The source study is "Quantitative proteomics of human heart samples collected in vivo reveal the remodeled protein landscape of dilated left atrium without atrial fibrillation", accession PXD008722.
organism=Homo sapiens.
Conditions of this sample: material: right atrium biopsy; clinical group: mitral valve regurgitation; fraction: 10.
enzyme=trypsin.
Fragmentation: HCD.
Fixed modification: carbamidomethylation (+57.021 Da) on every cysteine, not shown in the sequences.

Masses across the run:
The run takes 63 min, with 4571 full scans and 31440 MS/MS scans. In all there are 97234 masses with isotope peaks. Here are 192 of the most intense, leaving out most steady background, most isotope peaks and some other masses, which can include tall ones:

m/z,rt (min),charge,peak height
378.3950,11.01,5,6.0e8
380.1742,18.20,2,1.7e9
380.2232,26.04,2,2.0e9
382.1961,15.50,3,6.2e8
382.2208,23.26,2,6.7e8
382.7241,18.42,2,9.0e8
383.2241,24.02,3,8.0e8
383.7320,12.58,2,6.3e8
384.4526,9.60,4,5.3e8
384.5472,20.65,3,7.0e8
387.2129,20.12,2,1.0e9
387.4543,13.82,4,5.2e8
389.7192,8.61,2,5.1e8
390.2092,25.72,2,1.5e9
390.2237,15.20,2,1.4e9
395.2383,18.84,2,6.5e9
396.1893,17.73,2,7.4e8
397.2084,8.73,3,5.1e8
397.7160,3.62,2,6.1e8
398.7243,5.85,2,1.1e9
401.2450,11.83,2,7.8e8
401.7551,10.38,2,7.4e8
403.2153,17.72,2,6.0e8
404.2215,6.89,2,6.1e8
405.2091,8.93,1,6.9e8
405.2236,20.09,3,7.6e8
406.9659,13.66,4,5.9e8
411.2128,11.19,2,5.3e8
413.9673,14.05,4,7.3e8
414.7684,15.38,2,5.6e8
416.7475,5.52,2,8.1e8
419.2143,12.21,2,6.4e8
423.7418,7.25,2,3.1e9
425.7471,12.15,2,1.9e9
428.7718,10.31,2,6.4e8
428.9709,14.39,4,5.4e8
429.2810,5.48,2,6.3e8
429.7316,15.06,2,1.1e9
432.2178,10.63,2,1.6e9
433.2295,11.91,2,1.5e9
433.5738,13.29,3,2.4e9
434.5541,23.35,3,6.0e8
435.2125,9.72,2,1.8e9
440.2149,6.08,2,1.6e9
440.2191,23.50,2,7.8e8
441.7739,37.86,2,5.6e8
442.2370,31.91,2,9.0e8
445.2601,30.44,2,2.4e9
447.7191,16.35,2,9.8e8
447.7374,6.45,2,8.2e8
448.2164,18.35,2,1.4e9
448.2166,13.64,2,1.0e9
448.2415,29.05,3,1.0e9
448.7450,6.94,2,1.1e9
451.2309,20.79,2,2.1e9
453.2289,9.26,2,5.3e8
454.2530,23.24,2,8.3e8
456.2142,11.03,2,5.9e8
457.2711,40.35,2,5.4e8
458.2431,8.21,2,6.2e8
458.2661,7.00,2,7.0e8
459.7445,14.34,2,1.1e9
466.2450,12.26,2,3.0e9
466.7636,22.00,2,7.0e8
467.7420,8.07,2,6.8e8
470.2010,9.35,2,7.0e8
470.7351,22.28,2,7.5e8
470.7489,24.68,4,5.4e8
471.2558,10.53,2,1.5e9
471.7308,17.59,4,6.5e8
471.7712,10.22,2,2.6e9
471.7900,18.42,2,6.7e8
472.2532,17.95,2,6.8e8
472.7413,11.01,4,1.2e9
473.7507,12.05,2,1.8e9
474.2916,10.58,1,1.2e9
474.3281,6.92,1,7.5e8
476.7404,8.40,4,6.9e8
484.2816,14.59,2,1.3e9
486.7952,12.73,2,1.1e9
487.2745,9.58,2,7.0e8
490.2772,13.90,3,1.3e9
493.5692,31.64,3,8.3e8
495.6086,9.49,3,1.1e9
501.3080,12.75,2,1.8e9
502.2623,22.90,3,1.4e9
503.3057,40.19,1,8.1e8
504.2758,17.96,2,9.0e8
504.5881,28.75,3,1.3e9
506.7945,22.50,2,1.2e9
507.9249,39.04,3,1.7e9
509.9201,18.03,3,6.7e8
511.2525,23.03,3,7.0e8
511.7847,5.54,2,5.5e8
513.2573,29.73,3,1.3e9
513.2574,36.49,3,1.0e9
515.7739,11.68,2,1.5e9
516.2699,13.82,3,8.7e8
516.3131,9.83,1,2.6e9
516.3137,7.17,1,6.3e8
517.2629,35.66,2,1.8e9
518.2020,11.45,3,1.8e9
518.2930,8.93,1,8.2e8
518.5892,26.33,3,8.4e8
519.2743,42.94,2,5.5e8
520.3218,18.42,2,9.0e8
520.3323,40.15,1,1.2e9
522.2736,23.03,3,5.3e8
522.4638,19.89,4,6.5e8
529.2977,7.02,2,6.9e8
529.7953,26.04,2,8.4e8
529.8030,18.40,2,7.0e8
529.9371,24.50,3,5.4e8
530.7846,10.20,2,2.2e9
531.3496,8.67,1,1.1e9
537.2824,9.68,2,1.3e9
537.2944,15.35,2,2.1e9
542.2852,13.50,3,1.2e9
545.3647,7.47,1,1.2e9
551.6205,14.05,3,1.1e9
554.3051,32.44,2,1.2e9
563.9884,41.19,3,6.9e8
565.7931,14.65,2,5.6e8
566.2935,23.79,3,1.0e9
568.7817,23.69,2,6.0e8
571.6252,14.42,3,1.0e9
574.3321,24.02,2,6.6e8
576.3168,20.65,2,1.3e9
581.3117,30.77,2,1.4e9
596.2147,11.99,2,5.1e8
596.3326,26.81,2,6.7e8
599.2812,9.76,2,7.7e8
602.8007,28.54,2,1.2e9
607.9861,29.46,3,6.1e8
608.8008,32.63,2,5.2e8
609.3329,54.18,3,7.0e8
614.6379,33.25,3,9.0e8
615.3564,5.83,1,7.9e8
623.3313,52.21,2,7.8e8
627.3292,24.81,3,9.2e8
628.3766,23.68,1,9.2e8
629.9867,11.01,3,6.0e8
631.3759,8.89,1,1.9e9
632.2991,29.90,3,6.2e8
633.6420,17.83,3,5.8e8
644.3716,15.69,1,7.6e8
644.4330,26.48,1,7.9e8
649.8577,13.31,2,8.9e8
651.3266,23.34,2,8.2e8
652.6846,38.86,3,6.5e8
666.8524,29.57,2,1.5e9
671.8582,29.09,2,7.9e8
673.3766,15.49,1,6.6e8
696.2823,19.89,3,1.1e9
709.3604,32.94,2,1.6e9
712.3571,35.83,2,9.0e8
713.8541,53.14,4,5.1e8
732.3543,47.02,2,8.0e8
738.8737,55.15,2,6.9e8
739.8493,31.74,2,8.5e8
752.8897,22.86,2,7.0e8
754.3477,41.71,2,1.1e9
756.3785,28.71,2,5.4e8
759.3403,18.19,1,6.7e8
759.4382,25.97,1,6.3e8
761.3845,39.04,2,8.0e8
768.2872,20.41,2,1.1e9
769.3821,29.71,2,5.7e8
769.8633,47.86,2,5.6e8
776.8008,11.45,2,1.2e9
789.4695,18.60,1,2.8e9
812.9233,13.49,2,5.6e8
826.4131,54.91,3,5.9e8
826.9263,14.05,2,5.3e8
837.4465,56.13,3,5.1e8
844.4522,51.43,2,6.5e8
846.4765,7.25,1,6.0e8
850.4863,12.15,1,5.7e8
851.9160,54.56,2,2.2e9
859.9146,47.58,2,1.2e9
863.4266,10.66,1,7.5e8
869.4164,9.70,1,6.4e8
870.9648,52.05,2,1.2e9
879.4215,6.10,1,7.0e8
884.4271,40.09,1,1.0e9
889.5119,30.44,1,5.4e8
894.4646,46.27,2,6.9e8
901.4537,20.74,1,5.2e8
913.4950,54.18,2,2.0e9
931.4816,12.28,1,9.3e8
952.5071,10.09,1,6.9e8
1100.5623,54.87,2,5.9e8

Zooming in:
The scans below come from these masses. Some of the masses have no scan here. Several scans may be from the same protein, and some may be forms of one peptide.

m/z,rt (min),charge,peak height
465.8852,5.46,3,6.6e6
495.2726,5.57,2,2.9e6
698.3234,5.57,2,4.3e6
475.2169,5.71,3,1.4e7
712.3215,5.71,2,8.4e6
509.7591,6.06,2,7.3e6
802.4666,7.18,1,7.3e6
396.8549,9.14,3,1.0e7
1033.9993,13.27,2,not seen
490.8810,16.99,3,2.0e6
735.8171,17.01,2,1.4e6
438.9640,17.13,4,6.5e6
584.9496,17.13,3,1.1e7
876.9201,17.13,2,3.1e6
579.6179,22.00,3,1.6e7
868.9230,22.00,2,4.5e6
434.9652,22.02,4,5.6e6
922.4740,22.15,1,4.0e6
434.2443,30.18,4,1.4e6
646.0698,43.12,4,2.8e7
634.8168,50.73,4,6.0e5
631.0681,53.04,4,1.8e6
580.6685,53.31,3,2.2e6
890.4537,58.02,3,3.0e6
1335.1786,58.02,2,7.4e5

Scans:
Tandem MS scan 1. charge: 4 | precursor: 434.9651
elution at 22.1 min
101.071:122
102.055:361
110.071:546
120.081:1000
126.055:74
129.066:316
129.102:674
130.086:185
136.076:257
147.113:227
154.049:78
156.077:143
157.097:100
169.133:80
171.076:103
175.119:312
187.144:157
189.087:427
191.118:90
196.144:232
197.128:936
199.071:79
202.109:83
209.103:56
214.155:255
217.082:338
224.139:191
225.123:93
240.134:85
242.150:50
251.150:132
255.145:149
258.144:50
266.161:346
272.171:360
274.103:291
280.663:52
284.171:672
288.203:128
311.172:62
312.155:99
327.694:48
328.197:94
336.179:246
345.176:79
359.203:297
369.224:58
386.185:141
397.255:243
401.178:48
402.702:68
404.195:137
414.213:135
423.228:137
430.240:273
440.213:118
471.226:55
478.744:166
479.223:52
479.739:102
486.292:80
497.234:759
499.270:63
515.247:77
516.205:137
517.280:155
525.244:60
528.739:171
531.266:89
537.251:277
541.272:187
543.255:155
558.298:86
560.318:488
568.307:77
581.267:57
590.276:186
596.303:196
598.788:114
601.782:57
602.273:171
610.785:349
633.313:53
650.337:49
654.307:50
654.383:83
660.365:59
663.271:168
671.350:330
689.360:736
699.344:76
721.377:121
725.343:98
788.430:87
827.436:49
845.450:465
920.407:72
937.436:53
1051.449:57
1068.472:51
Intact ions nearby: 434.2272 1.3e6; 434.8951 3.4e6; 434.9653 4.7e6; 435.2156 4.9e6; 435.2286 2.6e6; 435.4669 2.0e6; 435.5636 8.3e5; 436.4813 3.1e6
Matched peaks: 175.12 y1 +R, 272.17 y2 +P, 359.20 y3 +S, 430.24 y4 +A, 558.30 y5 +Q, 479.74 y8++ +RED, 537.25 y9++ +D, 610.79 y10++ +F, 404.20 b4, 517.28 b5 +I, 590.28 b10++, 654.31 b11++ +Q, 255.15 y2-NH3, 541.27 y5-NH3, 471.23 y8-NH3++, 528.74 y9-NH3++, 601.78 y10-H2O++, 602.27 y10-NH3++, 386.19 b4-H2O, 499.27 b5-H2O, 581.27 b10-H2O++, 240.13 int GSI-H2O, 258.14 int GSI, 401.18 int DRE, 516.21 int DRED, 101.07 imm Q, 102.06 imm E, 120.08 imm F
Peptide candidates:
- KMGSIFDREDQASPR: 0.99
From: Smoothelin (SMTN, P53814)
Likely interfering peptide: QISEGVEYIHK (3+), giving 147.11 y1, 242.15 b2, 284.17 y2, 397.26 y3, 515.25 b5, 560.32 y4, 689.36 y5, 788.43 y6, 845.45 y7

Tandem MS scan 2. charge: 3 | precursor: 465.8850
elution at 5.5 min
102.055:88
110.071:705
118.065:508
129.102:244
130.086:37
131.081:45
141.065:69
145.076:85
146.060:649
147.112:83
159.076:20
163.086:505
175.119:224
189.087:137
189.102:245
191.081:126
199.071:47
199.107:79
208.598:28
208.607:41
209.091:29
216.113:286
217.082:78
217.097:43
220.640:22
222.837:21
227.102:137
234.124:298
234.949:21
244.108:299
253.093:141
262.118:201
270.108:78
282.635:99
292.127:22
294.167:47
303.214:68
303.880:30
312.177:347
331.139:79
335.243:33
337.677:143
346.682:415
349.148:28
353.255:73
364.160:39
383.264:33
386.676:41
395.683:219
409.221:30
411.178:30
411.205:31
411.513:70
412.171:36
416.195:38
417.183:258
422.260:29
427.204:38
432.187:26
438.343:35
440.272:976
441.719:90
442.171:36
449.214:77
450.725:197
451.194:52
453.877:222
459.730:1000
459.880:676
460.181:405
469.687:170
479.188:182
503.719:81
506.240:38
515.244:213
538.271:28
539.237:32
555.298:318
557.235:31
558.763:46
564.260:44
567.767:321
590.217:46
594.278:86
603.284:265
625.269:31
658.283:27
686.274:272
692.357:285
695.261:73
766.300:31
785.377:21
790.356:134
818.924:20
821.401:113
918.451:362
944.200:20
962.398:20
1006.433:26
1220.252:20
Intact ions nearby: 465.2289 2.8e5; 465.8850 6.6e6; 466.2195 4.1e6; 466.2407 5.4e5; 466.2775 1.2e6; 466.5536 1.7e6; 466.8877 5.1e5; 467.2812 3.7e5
Matched peaks: 147.11 y1 +K, 303.21 y2 +R, 440.27 y3 +H, 220.64 y3++, 555.30 y4 +D, 692.36 y5 +H, 346.68 y5++, 821.40 y6 +E, 411.21 y6++, 918.45 y7 +P, 459.73 y7++, 567.77 y9++ +SE, 603.28 y10++ +A, 262.12 b2 +W(kyn)A, 349.15 b3 +S, 625.27 b10++, 129.10 y1-H2O, 130.09 y1-NH3, 422.26 y3-H2O, 538.27 y4-NH3, 337.68 y5-H2O++, 450.73 y7-H2O++, 515.24 y8-H2O++, 558.76 y9-H2O++, 594.28 y10-H2O++, 244.11 b2-H2O, 331.14 b3-H2O, 460.18 b4-H2O, 557.24 b5-H2O, 686.27 b6-H2O, 412.17 b7-H2O++, 469.69 b8-H2O++, 163.09 a1, 234.12 a2, 459.88 p-H2O+++, 131.08 int AS-CO, 141.07 int AS-H2O, 159.08 int AS, 189.09 int SE-CO, 199.07 int SE-H2O, 199.11 int EP-CO, 209.09 int EP-H2O, 217.08 int SE, 227.10 int EP, 253.09 int HD, 294.17 int HR, 364.16 int PEH, 479.19 int PEHD, 102.06 imm E, 110.07 imm H
Peptide candidates:
- W(kyn)ASEPEHDHRK: 0.90
From: Cytochrome c1, heme protein, mitochondrial (CYC1, P08574)

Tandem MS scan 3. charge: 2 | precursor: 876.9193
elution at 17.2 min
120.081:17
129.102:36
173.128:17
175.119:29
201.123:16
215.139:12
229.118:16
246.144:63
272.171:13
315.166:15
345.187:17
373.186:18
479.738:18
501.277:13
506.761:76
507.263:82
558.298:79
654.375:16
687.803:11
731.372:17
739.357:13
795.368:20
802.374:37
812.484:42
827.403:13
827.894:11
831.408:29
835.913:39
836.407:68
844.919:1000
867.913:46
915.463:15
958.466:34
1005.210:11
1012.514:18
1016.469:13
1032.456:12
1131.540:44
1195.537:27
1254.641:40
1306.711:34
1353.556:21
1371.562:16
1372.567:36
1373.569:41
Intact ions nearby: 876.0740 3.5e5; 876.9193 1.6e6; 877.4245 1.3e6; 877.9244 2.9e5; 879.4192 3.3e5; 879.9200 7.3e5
Compared with scan 1, the neutral mass is about 15.99 Da heavier. Shared peaks include scan 1's y1, y2, y5 and y8++.
Matched peaks: 175.12 y1 +R, 272.17 y2 +P, 558.30 y5 +QAS, 802.37 y7 +ED, 958.47 y8 +R, 479.74 y8++, 739.36 y13++, 795.37 b7, 1195.54 b10 +RED, 731.37 b7-CH4SO, 1131.54 b10-CH4SO, 844.92 p-CH4SO++, 867.91 p-H2O++, 120.08 imm F
Peptide candidates:
- KM(ox)GSIFDREDQASPR: 0.90
From: Smoothelin (SMTN, P53814)

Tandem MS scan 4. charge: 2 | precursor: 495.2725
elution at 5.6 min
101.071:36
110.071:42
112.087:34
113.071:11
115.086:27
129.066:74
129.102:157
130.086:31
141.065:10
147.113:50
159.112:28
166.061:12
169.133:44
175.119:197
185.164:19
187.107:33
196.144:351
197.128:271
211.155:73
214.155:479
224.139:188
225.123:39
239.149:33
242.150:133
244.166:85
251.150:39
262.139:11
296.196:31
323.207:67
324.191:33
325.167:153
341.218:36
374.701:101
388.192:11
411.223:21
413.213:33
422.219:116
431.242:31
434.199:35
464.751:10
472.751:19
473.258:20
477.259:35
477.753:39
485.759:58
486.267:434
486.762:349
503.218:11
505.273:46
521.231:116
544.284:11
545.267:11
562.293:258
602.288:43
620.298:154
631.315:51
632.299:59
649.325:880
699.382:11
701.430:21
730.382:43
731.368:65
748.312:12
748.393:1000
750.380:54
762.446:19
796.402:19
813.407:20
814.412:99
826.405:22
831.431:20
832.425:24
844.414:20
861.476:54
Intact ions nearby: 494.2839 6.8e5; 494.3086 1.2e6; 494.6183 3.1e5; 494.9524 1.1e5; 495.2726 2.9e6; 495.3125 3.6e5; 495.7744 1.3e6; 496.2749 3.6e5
Matched peaks: 147.11 y1 +K, 262.14 y2 +D, 505.27 y4 +SR, 562.29 y5 +G, 649.33 y6 +S, 325.17 y6++, 748.39 y7 +V, 374.70 y7++, 861.48 y8 +I, 431.24 y8++, 242.15 b2 +QI, 341.22 b3 +V, 422.22 b8++, 129.10 y1-H2O, 130.09 y1-NH3, 544.28 y5-H2O, 545.27 y5-NH3, 631.32 y6-H2O, 632.30 y6-NH3, 730.38 y7-H2O, 731.37 y7-NH3, 224.14 b2-H2O, 225.12 b2-NH3, 323.21 b3-H2O, 324.19 b3-NH3, 411.22 b4-NH3, 826.41 b8-NH3, 413.21 b8-H2O++, 101.07 a1, 214.16 a2, 486.27 p-H2O++, 486.76 p-NH3++, 159.11 int VS-CO, 187.11 int VS, 388.19 int SGSR, 112.09 imm R-NH3
Peptide candidates:
- QIVSGSRDK: 0.99
From: Small ribosomal subunit protein RACK1 (RACK1, P63244)

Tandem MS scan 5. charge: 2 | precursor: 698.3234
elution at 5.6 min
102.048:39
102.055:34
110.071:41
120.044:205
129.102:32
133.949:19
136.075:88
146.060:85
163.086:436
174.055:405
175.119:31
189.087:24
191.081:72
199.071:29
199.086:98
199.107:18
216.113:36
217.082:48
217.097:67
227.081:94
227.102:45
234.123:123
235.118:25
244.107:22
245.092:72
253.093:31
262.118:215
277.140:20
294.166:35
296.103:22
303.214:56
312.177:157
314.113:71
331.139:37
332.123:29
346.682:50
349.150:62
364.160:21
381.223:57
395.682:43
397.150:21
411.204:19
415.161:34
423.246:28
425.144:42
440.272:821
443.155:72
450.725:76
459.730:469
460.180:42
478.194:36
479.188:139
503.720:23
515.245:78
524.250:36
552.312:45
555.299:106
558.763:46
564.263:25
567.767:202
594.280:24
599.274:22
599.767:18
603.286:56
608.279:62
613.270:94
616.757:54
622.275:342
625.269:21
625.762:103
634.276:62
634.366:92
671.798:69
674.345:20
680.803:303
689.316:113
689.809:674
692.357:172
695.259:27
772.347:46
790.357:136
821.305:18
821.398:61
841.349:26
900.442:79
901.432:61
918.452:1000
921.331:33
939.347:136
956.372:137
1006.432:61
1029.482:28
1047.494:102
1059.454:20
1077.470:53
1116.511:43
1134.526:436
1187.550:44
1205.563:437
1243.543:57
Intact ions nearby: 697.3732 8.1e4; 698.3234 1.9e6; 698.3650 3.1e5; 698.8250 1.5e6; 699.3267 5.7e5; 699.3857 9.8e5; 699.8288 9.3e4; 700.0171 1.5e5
The same neutral mass as scan 2, in a different charge state and at about the same time. Recurring here: scan 2's y5, y5++, y6, y6++, y7, y7++, y9++ and y10++.
Matched peaks: 303.21 y2 +RK, 440.27 y3 +H, 555.30 y4 +D, 692.36 y5 +H, 346.68 y5++, 821.40 y6 +E, 411.20 y6++, 918.45 y7 +P, 459.73 y7++, 1047.49 y8 +E, 524.25 y8++, 1134.53 y9 +S, 567.77 y9++, 1205.56 y10 +A, 603.29 y10++, 262.12 b2 +W(kyn)A, 349.15 b3 +S, 478.19 b4 +E, 841.35 b7 +PEH, 956.37 b8 +D, 625.27 b10++ +HR, 129.10 y1-H2O, 423.25 y3-NH3, 674.35 y5-H2O, 900.44 y7-H2O, 901.43 y7-NH3, 450.73 y7-H2O++, 1029.48 y8-H2O, 515.25 y8-H2O++, 1116.51 y9-H2O, 558.76 y9-H2O++, 1187.55 y10-H2O, 594.28 y10-H2O++, 244.11 b2-H2O, 331.14 b3-H2O, 460.18 b4-H2O, 616.76 b10-NH3++, 163.09 a1, 234.12 a2, 689.32 p-H2O++, 689.81 p-NH3++, 189.09 int SE-CO, 199.07 int SE-H2O, 199.11 int EP-CO, 217.08 int SE, 227.10 int EP, 253.09 int HD, 294.17 int HR, 364.16 int PEH, 479.19 int PEHD, 772.35 int PEHDHR, 102.06 imm E, 110.07 imm H
Peptide candidates:
- W(kyn)ASEPEHDHRK: 0.90
From: Cytochrome c1, heme protein, mitochondrial (CYC1, P08574)

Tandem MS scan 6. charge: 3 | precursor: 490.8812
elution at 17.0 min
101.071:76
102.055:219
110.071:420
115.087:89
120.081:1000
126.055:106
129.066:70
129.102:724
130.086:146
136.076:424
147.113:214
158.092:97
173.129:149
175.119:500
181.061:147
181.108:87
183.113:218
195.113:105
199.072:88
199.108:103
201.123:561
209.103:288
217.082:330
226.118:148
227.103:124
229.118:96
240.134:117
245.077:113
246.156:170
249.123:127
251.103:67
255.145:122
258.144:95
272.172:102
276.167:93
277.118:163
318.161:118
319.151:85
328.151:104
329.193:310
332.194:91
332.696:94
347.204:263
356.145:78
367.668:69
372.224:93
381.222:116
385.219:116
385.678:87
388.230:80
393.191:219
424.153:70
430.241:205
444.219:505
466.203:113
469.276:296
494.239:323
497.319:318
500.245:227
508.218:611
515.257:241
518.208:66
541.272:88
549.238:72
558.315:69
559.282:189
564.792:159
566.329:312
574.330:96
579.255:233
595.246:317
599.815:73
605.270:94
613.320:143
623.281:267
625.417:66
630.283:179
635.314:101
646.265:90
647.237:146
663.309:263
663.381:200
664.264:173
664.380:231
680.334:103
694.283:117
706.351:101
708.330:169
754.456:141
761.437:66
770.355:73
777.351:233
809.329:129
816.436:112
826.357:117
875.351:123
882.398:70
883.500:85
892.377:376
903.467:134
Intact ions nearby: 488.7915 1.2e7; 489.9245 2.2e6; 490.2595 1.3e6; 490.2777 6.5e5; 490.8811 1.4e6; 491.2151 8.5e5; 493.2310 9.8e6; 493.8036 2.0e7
Matched peaks: 175.12 y1 +R, 246.16 y2 +A, 393.19 y3 +M(ox), 508.22 y4 +D, 579.26 y5 +A, 694.28 y6 +D, 229.12 b2 +DI, 385.22 b3 +R, 500.25 b4 +D, 663.31 b5 +Y, 777.35 b6 +N, 892.38 b7 +D, 158.09 y1-NH3, 329.19 y3-CH4SO, 444.22 y4-CH4SO, 515.26 y5-CH4SO, 630.28 y6-CH4SO, 875.35 b7-NH3, 201.12 a2, 635.31 a5, 549.24 int RDYN, 136.08 imm Y
Peptide candidates:
- DIRDYNDADM(ox)AR: 0.99
From: LRP chaperone MESD (MESD, Q14696)
Likely interfering peptide: HAQEELPPPPPQK (3+), giving 147.11 y1, 209.10 b2, 372.22 y3, 466.20 b4, 469.28 y4, 566.33 y5, 595.25 b5, 663.38 y6, 708.33 b6

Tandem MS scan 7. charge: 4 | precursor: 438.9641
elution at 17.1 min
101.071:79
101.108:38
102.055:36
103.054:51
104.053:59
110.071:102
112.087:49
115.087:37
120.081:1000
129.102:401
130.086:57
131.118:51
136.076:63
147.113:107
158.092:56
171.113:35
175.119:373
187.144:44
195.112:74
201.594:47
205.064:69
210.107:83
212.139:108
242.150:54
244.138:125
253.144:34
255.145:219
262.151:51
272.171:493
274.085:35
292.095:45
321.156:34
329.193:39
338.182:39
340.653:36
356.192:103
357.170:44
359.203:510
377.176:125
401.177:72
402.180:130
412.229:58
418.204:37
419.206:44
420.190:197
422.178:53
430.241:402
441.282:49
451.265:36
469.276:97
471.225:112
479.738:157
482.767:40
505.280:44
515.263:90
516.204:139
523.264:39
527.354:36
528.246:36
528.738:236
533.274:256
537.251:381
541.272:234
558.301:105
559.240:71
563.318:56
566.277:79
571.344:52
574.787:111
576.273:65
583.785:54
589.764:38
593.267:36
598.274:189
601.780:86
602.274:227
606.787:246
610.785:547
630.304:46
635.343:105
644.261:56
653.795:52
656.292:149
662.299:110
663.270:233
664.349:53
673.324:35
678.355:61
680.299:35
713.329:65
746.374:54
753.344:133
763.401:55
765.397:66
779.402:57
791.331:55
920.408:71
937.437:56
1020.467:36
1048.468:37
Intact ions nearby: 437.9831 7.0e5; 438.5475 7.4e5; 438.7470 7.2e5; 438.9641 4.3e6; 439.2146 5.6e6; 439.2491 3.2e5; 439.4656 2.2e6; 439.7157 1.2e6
Same neutral mass as scan 3, at another charge and at about the same time. Shared peaks include that scan's y1, y2, y5 and y8++.
Matched peaks: 175.12 y1 +R, 272.17 y2 +P, 359.20 y3 +S, 430.24 y4 +A, 558.30 y5 +Q, 673.32 y6 +D, 479.74 y8++ +RE, 537.25 y9++ +D, 610.79 y10++ +F, 420.19 b4, 533.27 b5 +I, 598.27 b10++, 662.30 b11++ +Q, 158.09 y1-NH3, 255.15 y2-NH3, 412.23 y4-H2O, 541.27 y5-NH3, 656.29 y6-NH3, 471.23 y8-NH3++, 528.25 y9-H2O++, 528.74 y9-NH3++, 601.78 y10-H2O++, 602.27 y10-NH3++, 212.14 b2-CH4SO, 356.19 b4-CH4SO, 402.18 b4-H2O, 201.59 b4-H2O++, 469.28 b5-CH4SO, 515.26 b5-H2O, 589.76 b10-NH3++, 653.80 b11-NH3++, 101.11 a1, 505.28 a5, 205.06 int M(ox)G, 274.09 int M(ox)GS-H2O, 292.10 int M(ox)GS, 401.18 int DRE, 419.21 int FDR, 516.20 int DRED, 101.07 imm Q, 102.06 imm E, 104.05 imm M, 112.09 imm R-NH3, 120.08 imm F
Peptide candidates:
- KM(ox)GSIFDREDQASPR: 0.99
From: Smoothelin (SMTN, P53814)

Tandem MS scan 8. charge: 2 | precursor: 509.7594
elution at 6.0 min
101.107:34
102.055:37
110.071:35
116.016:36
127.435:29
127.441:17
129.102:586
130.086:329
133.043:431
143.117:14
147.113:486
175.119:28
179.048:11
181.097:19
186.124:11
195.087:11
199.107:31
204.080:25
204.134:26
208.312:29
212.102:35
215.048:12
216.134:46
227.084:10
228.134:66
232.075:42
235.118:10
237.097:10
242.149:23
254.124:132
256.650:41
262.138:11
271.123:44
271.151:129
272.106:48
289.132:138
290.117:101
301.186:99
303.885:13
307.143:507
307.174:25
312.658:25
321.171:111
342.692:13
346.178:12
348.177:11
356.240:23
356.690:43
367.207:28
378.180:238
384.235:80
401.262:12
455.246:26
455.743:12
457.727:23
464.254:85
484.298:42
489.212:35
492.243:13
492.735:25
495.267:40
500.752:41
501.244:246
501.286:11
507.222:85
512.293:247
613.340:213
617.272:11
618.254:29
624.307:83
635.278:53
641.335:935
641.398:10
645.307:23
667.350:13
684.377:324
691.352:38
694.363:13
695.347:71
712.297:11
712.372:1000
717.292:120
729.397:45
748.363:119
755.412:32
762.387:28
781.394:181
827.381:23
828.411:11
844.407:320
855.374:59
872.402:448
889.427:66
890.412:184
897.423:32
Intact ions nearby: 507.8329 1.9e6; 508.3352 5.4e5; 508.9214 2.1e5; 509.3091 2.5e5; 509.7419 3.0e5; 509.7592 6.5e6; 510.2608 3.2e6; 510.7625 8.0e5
Matched peaks: 147.11 y1 +K, 307.14 y2 +C, 378.18 y3 +A, 507.22 y4 +E, 635.28 y5 +Q, 748.36 y6 +L, 271.15 b2 +NR, 384.24 b3 +L, 512.29 b4 +Q, 256.65 b4++, 641.34 b5 +E, 321.17 b5++, 712.37 b6 +A, 356.69 b6++, 872.40 b7 +C, 129.10 y1-H2O, 130.09 y1-NH3, 289.13 y2-H2O, 290.12 y2-NH3, 489.21 y4-H2O, 617.27 y5-H2O, 618.25 y5-NH3, 254.12 b2-NH3, 367.21 b3-NH3, 495.27 b4-NH3, 624.31 b5-NH3, 312.66 b5-NH3++, 694.36 b6-H2O, 695.35 b6-NH3, 348.18 b6-NH3++, 855.37 b7-NH3, 356.24 a3, 484.30 a4, 613.34 a5, 684.38 a6, 844.41 a7, 500.75 p-H2O++, 501.24 p-NH3++, 204.08 int AC-CO, 232.08 int AC, 242.15 int LQ, 101.11 imm K, 102.06 imm E, 133.04 imm C(cam)
Peptide candidates:
- NRLQEACK: 0.99
From: cAMP-dependent protein kinase type II-beta regulatory subunit (PRKAR2B, P31323)

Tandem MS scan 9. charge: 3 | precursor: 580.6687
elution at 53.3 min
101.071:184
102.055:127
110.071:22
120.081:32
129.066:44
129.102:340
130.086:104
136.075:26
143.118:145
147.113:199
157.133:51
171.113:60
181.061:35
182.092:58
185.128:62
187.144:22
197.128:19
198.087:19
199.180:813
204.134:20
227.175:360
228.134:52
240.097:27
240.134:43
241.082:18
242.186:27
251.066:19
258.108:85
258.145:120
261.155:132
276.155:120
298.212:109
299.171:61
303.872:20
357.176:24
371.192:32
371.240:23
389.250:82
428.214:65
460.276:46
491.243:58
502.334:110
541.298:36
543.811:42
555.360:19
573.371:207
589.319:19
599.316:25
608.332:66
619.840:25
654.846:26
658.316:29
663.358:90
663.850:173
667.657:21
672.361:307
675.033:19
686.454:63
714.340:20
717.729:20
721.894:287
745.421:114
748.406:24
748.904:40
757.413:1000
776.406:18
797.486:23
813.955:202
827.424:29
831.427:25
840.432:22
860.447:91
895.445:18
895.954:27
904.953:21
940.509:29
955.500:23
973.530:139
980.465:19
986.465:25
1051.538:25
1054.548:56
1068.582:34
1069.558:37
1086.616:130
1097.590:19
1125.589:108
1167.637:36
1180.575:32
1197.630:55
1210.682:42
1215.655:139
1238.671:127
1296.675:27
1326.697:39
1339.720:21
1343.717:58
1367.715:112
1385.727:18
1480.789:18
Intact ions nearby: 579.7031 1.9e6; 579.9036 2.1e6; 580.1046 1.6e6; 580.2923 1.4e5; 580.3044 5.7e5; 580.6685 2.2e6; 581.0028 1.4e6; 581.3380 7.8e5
Matched peaks: 147.11 y1 +K, 276.16 y2 +E, 460.28 y4 +AL, 589.32 y5 +E, 745.42 y6 +R, 860.45 y7 +D, 973.53 y8 +L, 1086.62 y9 +L, 543.81 y9++, 1215.66 y10 +E, 608.33 y10++, 1343.72 y11 +Q, 672.36 y11++, 721.89 y12++ +V, 757.41 y13++ +A, 813.96 y14++ +L, 227.18 b2 +LL, 298.21 b3 +A, 129.10 y1-H2O, 130.09 y1-NH3, 258.15 y2-H2O, 1326.70 y11-NH3, 663.36 y11-H2O++, 663.85 y11-NH3++, 748.41 y13-H2O++, 748.90 y13-NH3++, 199.18 a2, 143.12 int AV-CO, 157.13 int LA-CO, 171.11 int AV, 185.13 int LA, 228.13 int VQ, 240.10 int QE-H2O, 258.11 int QE, 299.17 int AVQ, 357.18 int VQE, 371.19 int QEL, 428.21 int AVQE, 101.07 imm Q, 102.06 imm E
Peptide candidates:
- LLAVQELLDREALEK: 0.99
From: Endonuclease/exonuclease/phosphatase family domain-containing protein 1 (EEPD1, Q7L9B9)

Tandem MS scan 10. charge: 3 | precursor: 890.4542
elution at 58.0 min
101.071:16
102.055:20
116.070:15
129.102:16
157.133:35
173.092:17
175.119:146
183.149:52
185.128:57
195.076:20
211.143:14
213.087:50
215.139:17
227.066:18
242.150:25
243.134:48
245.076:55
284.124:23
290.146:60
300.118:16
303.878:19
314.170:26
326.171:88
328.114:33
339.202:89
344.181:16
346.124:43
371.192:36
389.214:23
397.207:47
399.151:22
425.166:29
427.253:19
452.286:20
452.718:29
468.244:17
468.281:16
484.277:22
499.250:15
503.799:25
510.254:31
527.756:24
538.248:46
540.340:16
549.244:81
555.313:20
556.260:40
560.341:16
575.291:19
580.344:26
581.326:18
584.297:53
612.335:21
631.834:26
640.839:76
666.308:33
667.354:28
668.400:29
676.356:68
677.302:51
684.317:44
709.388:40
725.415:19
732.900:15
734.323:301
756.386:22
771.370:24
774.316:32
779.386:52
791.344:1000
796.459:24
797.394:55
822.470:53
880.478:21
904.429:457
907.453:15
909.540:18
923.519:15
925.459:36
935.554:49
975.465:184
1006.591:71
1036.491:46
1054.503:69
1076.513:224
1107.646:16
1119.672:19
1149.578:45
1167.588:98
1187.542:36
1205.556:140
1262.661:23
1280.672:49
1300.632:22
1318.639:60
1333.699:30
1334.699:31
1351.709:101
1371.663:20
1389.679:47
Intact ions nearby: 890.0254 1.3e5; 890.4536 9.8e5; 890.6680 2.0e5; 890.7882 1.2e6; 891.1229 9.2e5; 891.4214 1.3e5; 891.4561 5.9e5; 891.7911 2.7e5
Matched peaks: 175.12 y1 +R, 290.15 y2 +D, 389.21 y3 +V, 549.24 y4 +C, 677.30 y5 +Q, 734.32 y6 +G, 791.34 y7 +G, 904.43 y8 +L, 452.72 y8++, 975.47 y9 +A, 1076.51 y10 +T, 1205.56 y11 +E, 1318.64 y12 +L, 1389.68 y13 +A, 245.08 b2 +ED, 346.12 b3 +T, 556.26 b5 +PI, 684.32 b6 +Q, 925.46 b8 +LQ, 1054.50 b9 +E, 1167.59 b10 +L, 1280.67 b11 +L, 1351.71 b12 +A, 774.32 y7-NH3, 1187.54 y11-H2O, 1300.63 y12-H2O, 1371.66 y13-H2O, 227.07 b2-H2O, 328.11 b3-H2O, 425.17 b4-H2O, 538.25 b5-H2O, 666.31 b6-H2O, 779.39 b7-H2O, 907.45 b8-H2O, 1036.49 b9-H2O, 1149.58 b10-H2O, 1262.66 b11-H2O, 1333.70 b12-H2O, 102.06 a1, 157.13 int LA-CO, 173.09 int TA, 183.15 int PI-CO, 185.13 int LA, 211.14 int PI, 215.14 int EL-CO, 242.15 int IQ, 243.13 int EL, 314.17 int ALE, 326.17 int LET-H2O, 339.20 int PIQ, 344.18 int LET, 371.19 int LQE, 427.25 int ELLA, 452.29 int PIQL, 484.28 int LQEL, 499.25 int QLQE, 580.34 int PIQLQ, 709.39 int PIQLQE, 101.07 imm Q, 1334.70 b12-H2O isotope
Peptide candidates:
- EDTPIQLQELLALETALGGQCVDR: 0.99
From: Telethonin (TCAP, O15273)

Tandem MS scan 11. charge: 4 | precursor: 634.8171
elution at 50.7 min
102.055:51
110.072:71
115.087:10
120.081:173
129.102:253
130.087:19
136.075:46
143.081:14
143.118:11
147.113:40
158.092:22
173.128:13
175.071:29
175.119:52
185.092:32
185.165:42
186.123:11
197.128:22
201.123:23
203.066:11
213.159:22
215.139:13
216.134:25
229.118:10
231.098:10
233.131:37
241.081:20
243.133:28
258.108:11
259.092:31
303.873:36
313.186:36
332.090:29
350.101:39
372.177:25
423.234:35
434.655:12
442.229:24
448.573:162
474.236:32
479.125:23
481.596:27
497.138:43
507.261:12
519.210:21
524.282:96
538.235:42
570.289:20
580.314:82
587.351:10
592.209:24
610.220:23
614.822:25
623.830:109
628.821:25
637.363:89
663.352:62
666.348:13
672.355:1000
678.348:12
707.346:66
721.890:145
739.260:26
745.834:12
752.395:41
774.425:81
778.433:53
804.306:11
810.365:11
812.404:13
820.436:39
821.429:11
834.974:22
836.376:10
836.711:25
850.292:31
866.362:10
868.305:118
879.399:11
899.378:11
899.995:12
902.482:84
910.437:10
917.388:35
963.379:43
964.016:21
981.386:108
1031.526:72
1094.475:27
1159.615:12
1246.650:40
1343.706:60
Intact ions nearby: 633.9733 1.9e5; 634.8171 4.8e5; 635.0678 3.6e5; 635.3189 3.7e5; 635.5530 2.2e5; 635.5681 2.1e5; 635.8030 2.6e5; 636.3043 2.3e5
Matched peaks: 175.12 y1 +R, 423.23 y3 +FT, 524.28 y4 +T, 637.36 y5 +L, 774.43 y6 +H, 902.48 y7 +Q, 1031.53 y8 +E, 1159.62 y9 +K, 580.31 y9++, 1246.65 y10 +S, 623.83 y10++, 1343.71 y11 +P, 672.36 y11++, 448.57 y11+++, 721.89 y12++ +V, 481.60 y12+++, 778.43 y13++ +L, 834.97 y14++ +L, 964.02 y16++ +EE, 203.07 b2 +DS, 350.10 b3 +M(ox), 497.14 b4 +M(ox), 610.22 b5 +I, 739.26 b6 +E, 868.31 b7 +E, 981.39 b8 +L, 1094.48 b9 +L, 158.09 y1-NH3, 507.26 y4-NH3, 614.82 y10-H2O++, 663.35 y11-H2O++, 332.09 b3-H2O, 479.13 b4-H2O, 592.21 b5-H2O, 804.31 b7-CH4SO, 850.29 b7-H2O, 917.39 b8-CH4SO, 963.38 b8-H2O, 175.07 a2, 185.09 int PS, 185.17 int LV-CO, 197.13 int VP, 213.16 int LV, 215.14 int LT, 216.13 int SK, 231.10 int EE-CO, 241.08 int EE-H2O, 243.13 int IE, 258.11 int EQ, 259.09 int EE, 313.19 int PSK, 372.18 int IEE, 442.23 int PSKE, 519.21 int M(ox)IEE, 570.29 int PSKEQ, 707.35 int PSKEQH, 102.06 imm E, 110.07 imm H, 120.08 imm F
Peptide candidates:
- DSM(ox)M(ox)IEELLVPSKEQHLTFTR: 0.99
From: Ankyrin-3 (ANK3, Q12955)

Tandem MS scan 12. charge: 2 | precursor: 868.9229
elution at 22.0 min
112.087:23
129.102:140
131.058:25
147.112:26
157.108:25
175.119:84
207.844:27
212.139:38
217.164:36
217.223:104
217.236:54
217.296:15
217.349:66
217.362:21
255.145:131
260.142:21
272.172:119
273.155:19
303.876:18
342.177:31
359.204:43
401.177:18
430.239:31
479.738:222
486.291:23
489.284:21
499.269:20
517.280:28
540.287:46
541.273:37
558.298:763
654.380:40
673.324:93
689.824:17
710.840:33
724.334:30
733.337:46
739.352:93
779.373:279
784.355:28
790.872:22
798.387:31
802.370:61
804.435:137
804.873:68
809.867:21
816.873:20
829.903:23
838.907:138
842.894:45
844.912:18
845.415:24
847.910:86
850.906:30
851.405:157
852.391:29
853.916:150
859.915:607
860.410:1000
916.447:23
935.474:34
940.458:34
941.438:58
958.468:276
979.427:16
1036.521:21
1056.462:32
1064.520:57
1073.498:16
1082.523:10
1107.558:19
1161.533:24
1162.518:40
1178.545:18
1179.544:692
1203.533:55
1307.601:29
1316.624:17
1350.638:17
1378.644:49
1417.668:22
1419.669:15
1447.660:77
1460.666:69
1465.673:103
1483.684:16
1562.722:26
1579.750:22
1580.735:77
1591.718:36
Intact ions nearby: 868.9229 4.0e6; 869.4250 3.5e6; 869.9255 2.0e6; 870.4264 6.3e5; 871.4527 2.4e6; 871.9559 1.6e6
Same neutral mass as scan 1, at another charge and at about the same time. Recurring here: scan 1's b5, y1, y2, y3, y4, y5 and y8++.
Matched peaks: 175.12 y1 +R, 272.17 y2 +P, 359.20 y3 +S, 430.24 y4 +A, 558.30 y5 +Q, 673.32 y6 +D, 802.37 y7 +E, 958.47 y8 +R, 479.74 y8++, 1073.50 y9 +D, 710.84 y12++ +SIF, 739.35 y13++ +G, 804.87 y14++ +M, 260.14 b2 +KM, 517.28 b5 +GSI, 779.37 b7 +FD, 935.47 b8 +R, 1064.52 b9 +E, 1179.54 b10 +D, 1307.60 b11 +Q, 1378.64 b12 +A, 689.82 b12++, 1465.67 b13 +S, 733.34 b13++, 1562.72 b14 +P, 157.11 y1-H2O, 255.15 y2-NH3, 342.18 y3-NH3, 540.29 y5-H2O, 541.27 y5-NH3, 784.36 y7-H2O, 940.46 y8-H2O, 941.44 y8-NH3, 1056.46 y9-NH3, 1203.53 y10-NH3, 1316.62 y11-NH3, 1460.67 y13-NH3, 1591.72 y14-NH3, 499.27 b5-H2O, 1161.53 b10-H2O, 1162.52 b10-NH3, 1447.66 b13-H2O, 724.33 b13-H2O++, 489.28 a5, 1036.52 a9, 1350.64 a12, 859.92 p-H2O++, 860.41 p-NH3++, 401.18 int DRE, 112.09 imm R-NH3
Peptide candidates:
- KMGSIFDREDQASPR: 0.99
From: Smoothelin (SMTN, P53814)

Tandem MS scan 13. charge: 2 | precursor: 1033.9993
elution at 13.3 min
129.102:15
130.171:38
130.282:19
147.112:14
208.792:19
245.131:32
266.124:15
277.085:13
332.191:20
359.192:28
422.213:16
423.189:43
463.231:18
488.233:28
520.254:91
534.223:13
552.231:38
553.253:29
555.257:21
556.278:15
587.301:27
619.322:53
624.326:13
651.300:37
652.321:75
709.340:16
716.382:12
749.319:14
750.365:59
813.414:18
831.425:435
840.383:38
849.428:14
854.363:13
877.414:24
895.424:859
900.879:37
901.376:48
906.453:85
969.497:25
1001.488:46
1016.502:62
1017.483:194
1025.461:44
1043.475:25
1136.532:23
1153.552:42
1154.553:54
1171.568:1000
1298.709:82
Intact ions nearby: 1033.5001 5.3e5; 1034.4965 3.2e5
Matched peaks: none made
Peptide candidates: not identified

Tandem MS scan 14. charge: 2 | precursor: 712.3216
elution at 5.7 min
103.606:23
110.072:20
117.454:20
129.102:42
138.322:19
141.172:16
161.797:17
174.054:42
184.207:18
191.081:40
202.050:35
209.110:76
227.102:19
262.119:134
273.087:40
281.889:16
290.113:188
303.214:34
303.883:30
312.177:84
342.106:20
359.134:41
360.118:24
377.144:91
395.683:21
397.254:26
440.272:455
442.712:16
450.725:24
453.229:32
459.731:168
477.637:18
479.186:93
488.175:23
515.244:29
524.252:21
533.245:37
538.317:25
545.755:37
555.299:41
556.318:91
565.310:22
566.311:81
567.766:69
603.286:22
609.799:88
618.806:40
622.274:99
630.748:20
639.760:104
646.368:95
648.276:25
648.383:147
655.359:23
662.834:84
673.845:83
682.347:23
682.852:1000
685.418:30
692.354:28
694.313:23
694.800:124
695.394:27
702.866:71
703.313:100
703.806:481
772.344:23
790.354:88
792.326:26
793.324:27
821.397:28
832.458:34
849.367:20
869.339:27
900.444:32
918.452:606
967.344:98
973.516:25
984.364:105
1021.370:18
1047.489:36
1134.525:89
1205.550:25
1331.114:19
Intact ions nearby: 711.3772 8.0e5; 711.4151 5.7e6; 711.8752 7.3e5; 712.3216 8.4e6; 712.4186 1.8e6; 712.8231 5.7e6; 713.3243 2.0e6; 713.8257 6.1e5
Relative to scan 2, the neutral mass is about 28.00 Da heavier. Recurring here: scan 2's y3, y4, y5, y6, y7, y7++, y9++ and y10++. Shifted by that mass: scan 2's b2 to 290.11, b3 to 377.14.
Matched peaks: 303.21 y2 +RK, 440.27 y3 +H, 555.30 y4 +D, 692.35 y5 +H, 821.40 y6 +E, 918.45 y7 +P, 459.73 y7++, 1047.49 y8 +E, 524.25 y8++, 1134.53 y9 +S, 567.77 y9++, 1205.55 y10 +A, 603.29 y10++, 290.11 b2 +W(diox)A, 377.14 b3 +S, 869.34 b7, 984.36 b8 +D, 129.10 y1-H2O, 900.44 y7-H2O, 450.73 y7-H2O++, 515.24 y8-H2O++, 359.13 b3-H2O, 488.18 b4-H2O, 630.75 b10-NH3++, 191.08 a1, 262.12 a2, 703.31 p-H2O++, 703.81 p-NH3++, 227.10 int EP, 479.19 int PEHD, 772.34 int PEHDHR, 110.07 imm H
Peptide candidates:
- W(diox)ASEPEHDHRK: 0.90
From: Cytochrome c1, heme protein, mitochondrial (CYC1, P08574)

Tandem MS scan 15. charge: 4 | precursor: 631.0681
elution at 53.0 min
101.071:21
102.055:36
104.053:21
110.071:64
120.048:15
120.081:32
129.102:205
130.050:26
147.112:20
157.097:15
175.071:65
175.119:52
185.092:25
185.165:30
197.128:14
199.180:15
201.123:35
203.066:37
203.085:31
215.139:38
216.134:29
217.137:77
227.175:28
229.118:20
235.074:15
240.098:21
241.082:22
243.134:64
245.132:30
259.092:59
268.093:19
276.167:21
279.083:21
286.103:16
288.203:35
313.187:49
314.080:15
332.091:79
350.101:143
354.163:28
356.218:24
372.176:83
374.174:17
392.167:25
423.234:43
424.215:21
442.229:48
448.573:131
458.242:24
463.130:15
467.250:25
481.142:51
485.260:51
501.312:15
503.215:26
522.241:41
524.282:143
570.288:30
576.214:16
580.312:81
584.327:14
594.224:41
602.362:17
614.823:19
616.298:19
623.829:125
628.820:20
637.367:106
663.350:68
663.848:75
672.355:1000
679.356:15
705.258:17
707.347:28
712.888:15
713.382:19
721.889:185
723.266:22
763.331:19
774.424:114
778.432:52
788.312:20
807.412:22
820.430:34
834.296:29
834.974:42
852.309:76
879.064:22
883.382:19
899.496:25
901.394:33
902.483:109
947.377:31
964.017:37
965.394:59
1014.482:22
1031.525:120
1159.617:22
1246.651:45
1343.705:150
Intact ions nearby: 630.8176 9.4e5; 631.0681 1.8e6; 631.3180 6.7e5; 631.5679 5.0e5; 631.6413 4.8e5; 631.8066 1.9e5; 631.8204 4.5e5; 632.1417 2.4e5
Matched peaks: 175.12 y1 +R, 276.17 y2 +T, 423.23 y3 +F, 524.28 y4 +T, 637.37 y5 +L, 774.42 y6 +H, 902.48 y7 +Q, 1031.53 y8 +E, 1159.62 y9 +K, 580.31 y9++, 1246.65 y10 +S, 623.83 y10++, 1343.71 y11 +P, 672.36 y11++, 448.57 y11+++, 721.89 y12++ +V, 778.43 y13++ +L, 834.97 y14++ +L, 899.50 y15++ +E, 964.02 y16++ +E, 203.07 b2 +DS, 350.10 b3 +M(ox), 481.14 b4 +M, 594.22 b5 +I, 723.27 b6 +E, 852.31 b7 +E, 965.39 b8 +L, 614.82 y10-H2O++, 663.35 y11-H2O++, 663.85 y11-NH3++, 712.89 y12-H2O++, 713.38 y12-NH3++, 286.10 b3-CH4SO, 332.09 b3-H2O, 463.13 b4-H2O, 576.21 b5-H2O, 705.26 b6-H2O, 788.31 b7-CH4SO, 834.30 b7-H2O, 901.39 b8-CH4SO, 947.38 b8-H2O, 1014.48 b9-CH4SO, 175.07 a2, 157.10 int PS-CO, 185.09 int PS, 197.13 int VP, 199.18 int LL-CO, 215.14 int LT, 216.13 int SK, 217.14 int MI-CO, 227.18 int LL, 235.07 int SM(ox), 241.08 int EE-H2O, 243.13 int IE, 245.13 int MI, 259.09 int EE, 279.08 int M(ox)M, 313.19 int PSK, 354.16 int IEE-H2O, 356.22 int ELL, 372.18 int IEE, 374.17 int MIE, 392.17 int M(ox)MI, 442.23 int PSKE, 485.26 int IEEL, 503.22 int MIEE, 570.29 int PSKEQ, 707.35 int PSKEQH, 101.07 imm Q, 102.06 imm E, 104.05 imm M, 110.07 imm H, 120.08 imm F
Peptide candidates:
- DSM(ox)MIEELLVPSKEQHLTFTR via the M+1 peak: 0.99
From: Ankyrin-3 (ANK3, Q12955)

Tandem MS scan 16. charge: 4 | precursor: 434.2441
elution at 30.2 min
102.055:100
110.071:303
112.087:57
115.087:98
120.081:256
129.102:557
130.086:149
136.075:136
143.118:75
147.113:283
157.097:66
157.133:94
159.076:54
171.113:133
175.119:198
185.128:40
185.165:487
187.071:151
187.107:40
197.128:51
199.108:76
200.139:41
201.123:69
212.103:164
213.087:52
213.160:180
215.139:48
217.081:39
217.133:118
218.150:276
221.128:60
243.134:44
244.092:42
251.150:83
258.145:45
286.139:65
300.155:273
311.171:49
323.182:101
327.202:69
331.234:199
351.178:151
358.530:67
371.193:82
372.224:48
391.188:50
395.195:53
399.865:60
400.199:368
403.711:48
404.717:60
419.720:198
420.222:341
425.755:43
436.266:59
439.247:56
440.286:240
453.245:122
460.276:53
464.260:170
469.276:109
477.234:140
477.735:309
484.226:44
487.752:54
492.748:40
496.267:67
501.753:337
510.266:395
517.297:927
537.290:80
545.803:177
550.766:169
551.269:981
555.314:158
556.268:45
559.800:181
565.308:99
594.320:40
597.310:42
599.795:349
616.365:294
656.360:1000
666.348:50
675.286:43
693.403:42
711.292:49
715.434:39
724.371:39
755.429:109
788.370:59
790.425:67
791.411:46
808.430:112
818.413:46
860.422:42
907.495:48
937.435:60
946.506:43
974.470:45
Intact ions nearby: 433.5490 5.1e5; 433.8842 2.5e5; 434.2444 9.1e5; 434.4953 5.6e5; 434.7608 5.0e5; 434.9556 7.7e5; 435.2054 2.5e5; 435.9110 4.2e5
Matched peaks: 147.11 y1 +K, 218.15 y2 +A, 331.23 y3 +L, 460.28 y4 +Q(deam), 517.30 y5 +G, 616.37 y6 +V, 715.43 y7 +V, 351.18 b4, 464.26 b5 +L, 565.31 b6 +T, 693.40 b7 +K, 808.43 b8 +D, 404.72 b8++, 453.25 b9++ +P, 510.27 b10++ +N, 559.80 b11++ +V, 129.10 y1-H2O, 130.09 y1-NH3, 200.14 y2-H2O, 201.12 y2-NH3, 790.43 b8-H2O, 791.41 b8-NH3, 501.75 b10-NH3++, 323.18 a4, 436.27 a5, 286.14 int VGQ(deam), 300.16 int GQ(deam)L, 311.17 int PNV, 371.19 int GQ(deam)LA, 110.07 imm H
Peptide candidates:
- GGVHLTKDPNVVGQ(deam)LAK: 0.99
From: Succinate--CoA ligase [GDP-forming] subunit beta, mitochondrial (SUCLG2, Q96I99)

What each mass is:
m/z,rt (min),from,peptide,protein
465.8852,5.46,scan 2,W(kyn)ASEPEHDHRK,CYC1
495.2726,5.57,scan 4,QIVSGSRDK,RACK1
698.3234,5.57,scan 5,W(kyn)ASEPEHDHRK,CYC1
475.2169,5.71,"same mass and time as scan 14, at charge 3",W(diox)ASEPEHDHRK,CYC1
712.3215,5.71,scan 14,W(diox)ASEPEHDHRK,CYC1
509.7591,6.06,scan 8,NRLQEACK,PRKAR2B
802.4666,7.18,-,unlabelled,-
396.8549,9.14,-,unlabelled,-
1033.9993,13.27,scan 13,unlabelled,-
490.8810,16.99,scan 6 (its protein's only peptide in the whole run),DIRDYNDADM(ox)AR,MESD (rests on one peptide)
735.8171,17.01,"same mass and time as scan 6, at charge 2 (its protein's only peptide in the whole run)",DIRDYNDADM(ox)AR,MESD (rests on one peptide)
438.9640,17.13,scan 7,KM(ox)GSIFDREDQASPR,SMTN
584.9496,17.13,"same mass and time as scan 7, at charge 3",KM(ox)GSIFDREDQASPR,SMTN
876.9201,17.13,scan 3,KM(ox)GSIFDREDQASPR,SMTN
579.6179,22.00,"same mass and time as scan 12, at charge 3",KMGSIFDREDQASPR,SMTN
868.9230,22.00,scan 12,KMGSIFDREDQASPR,SMTN
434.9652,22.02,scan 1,KMGSIFDREDQASPR,SMTN
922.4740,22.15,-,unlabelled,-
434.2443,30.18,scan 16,GGVHLTKDPNVVGQ(deam)LAK,SUCLG2
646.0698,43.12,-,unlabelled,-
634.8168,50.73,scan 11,DSM(ox)M(ox)IEELLVPSKEQHLTFTR,ANK3
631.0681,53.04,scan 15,DSM(ox)MIEELLVPSKEQHLTFTR via the M+1 peak,ANK3
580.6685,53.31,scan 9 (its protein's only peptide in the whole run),LLAVQELLDREALEK,EEPD1 (rests on one peptide)
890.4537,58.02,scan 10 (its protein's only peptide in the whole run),EDTPIQLQELLALETALGGQCVDR,TCAP (rests on one peptide)
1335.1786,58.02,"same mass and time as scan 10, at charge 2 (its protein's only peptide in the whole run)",EDTPIQLQELLALETALGGQCVDR,TCAP (rests on one peptide)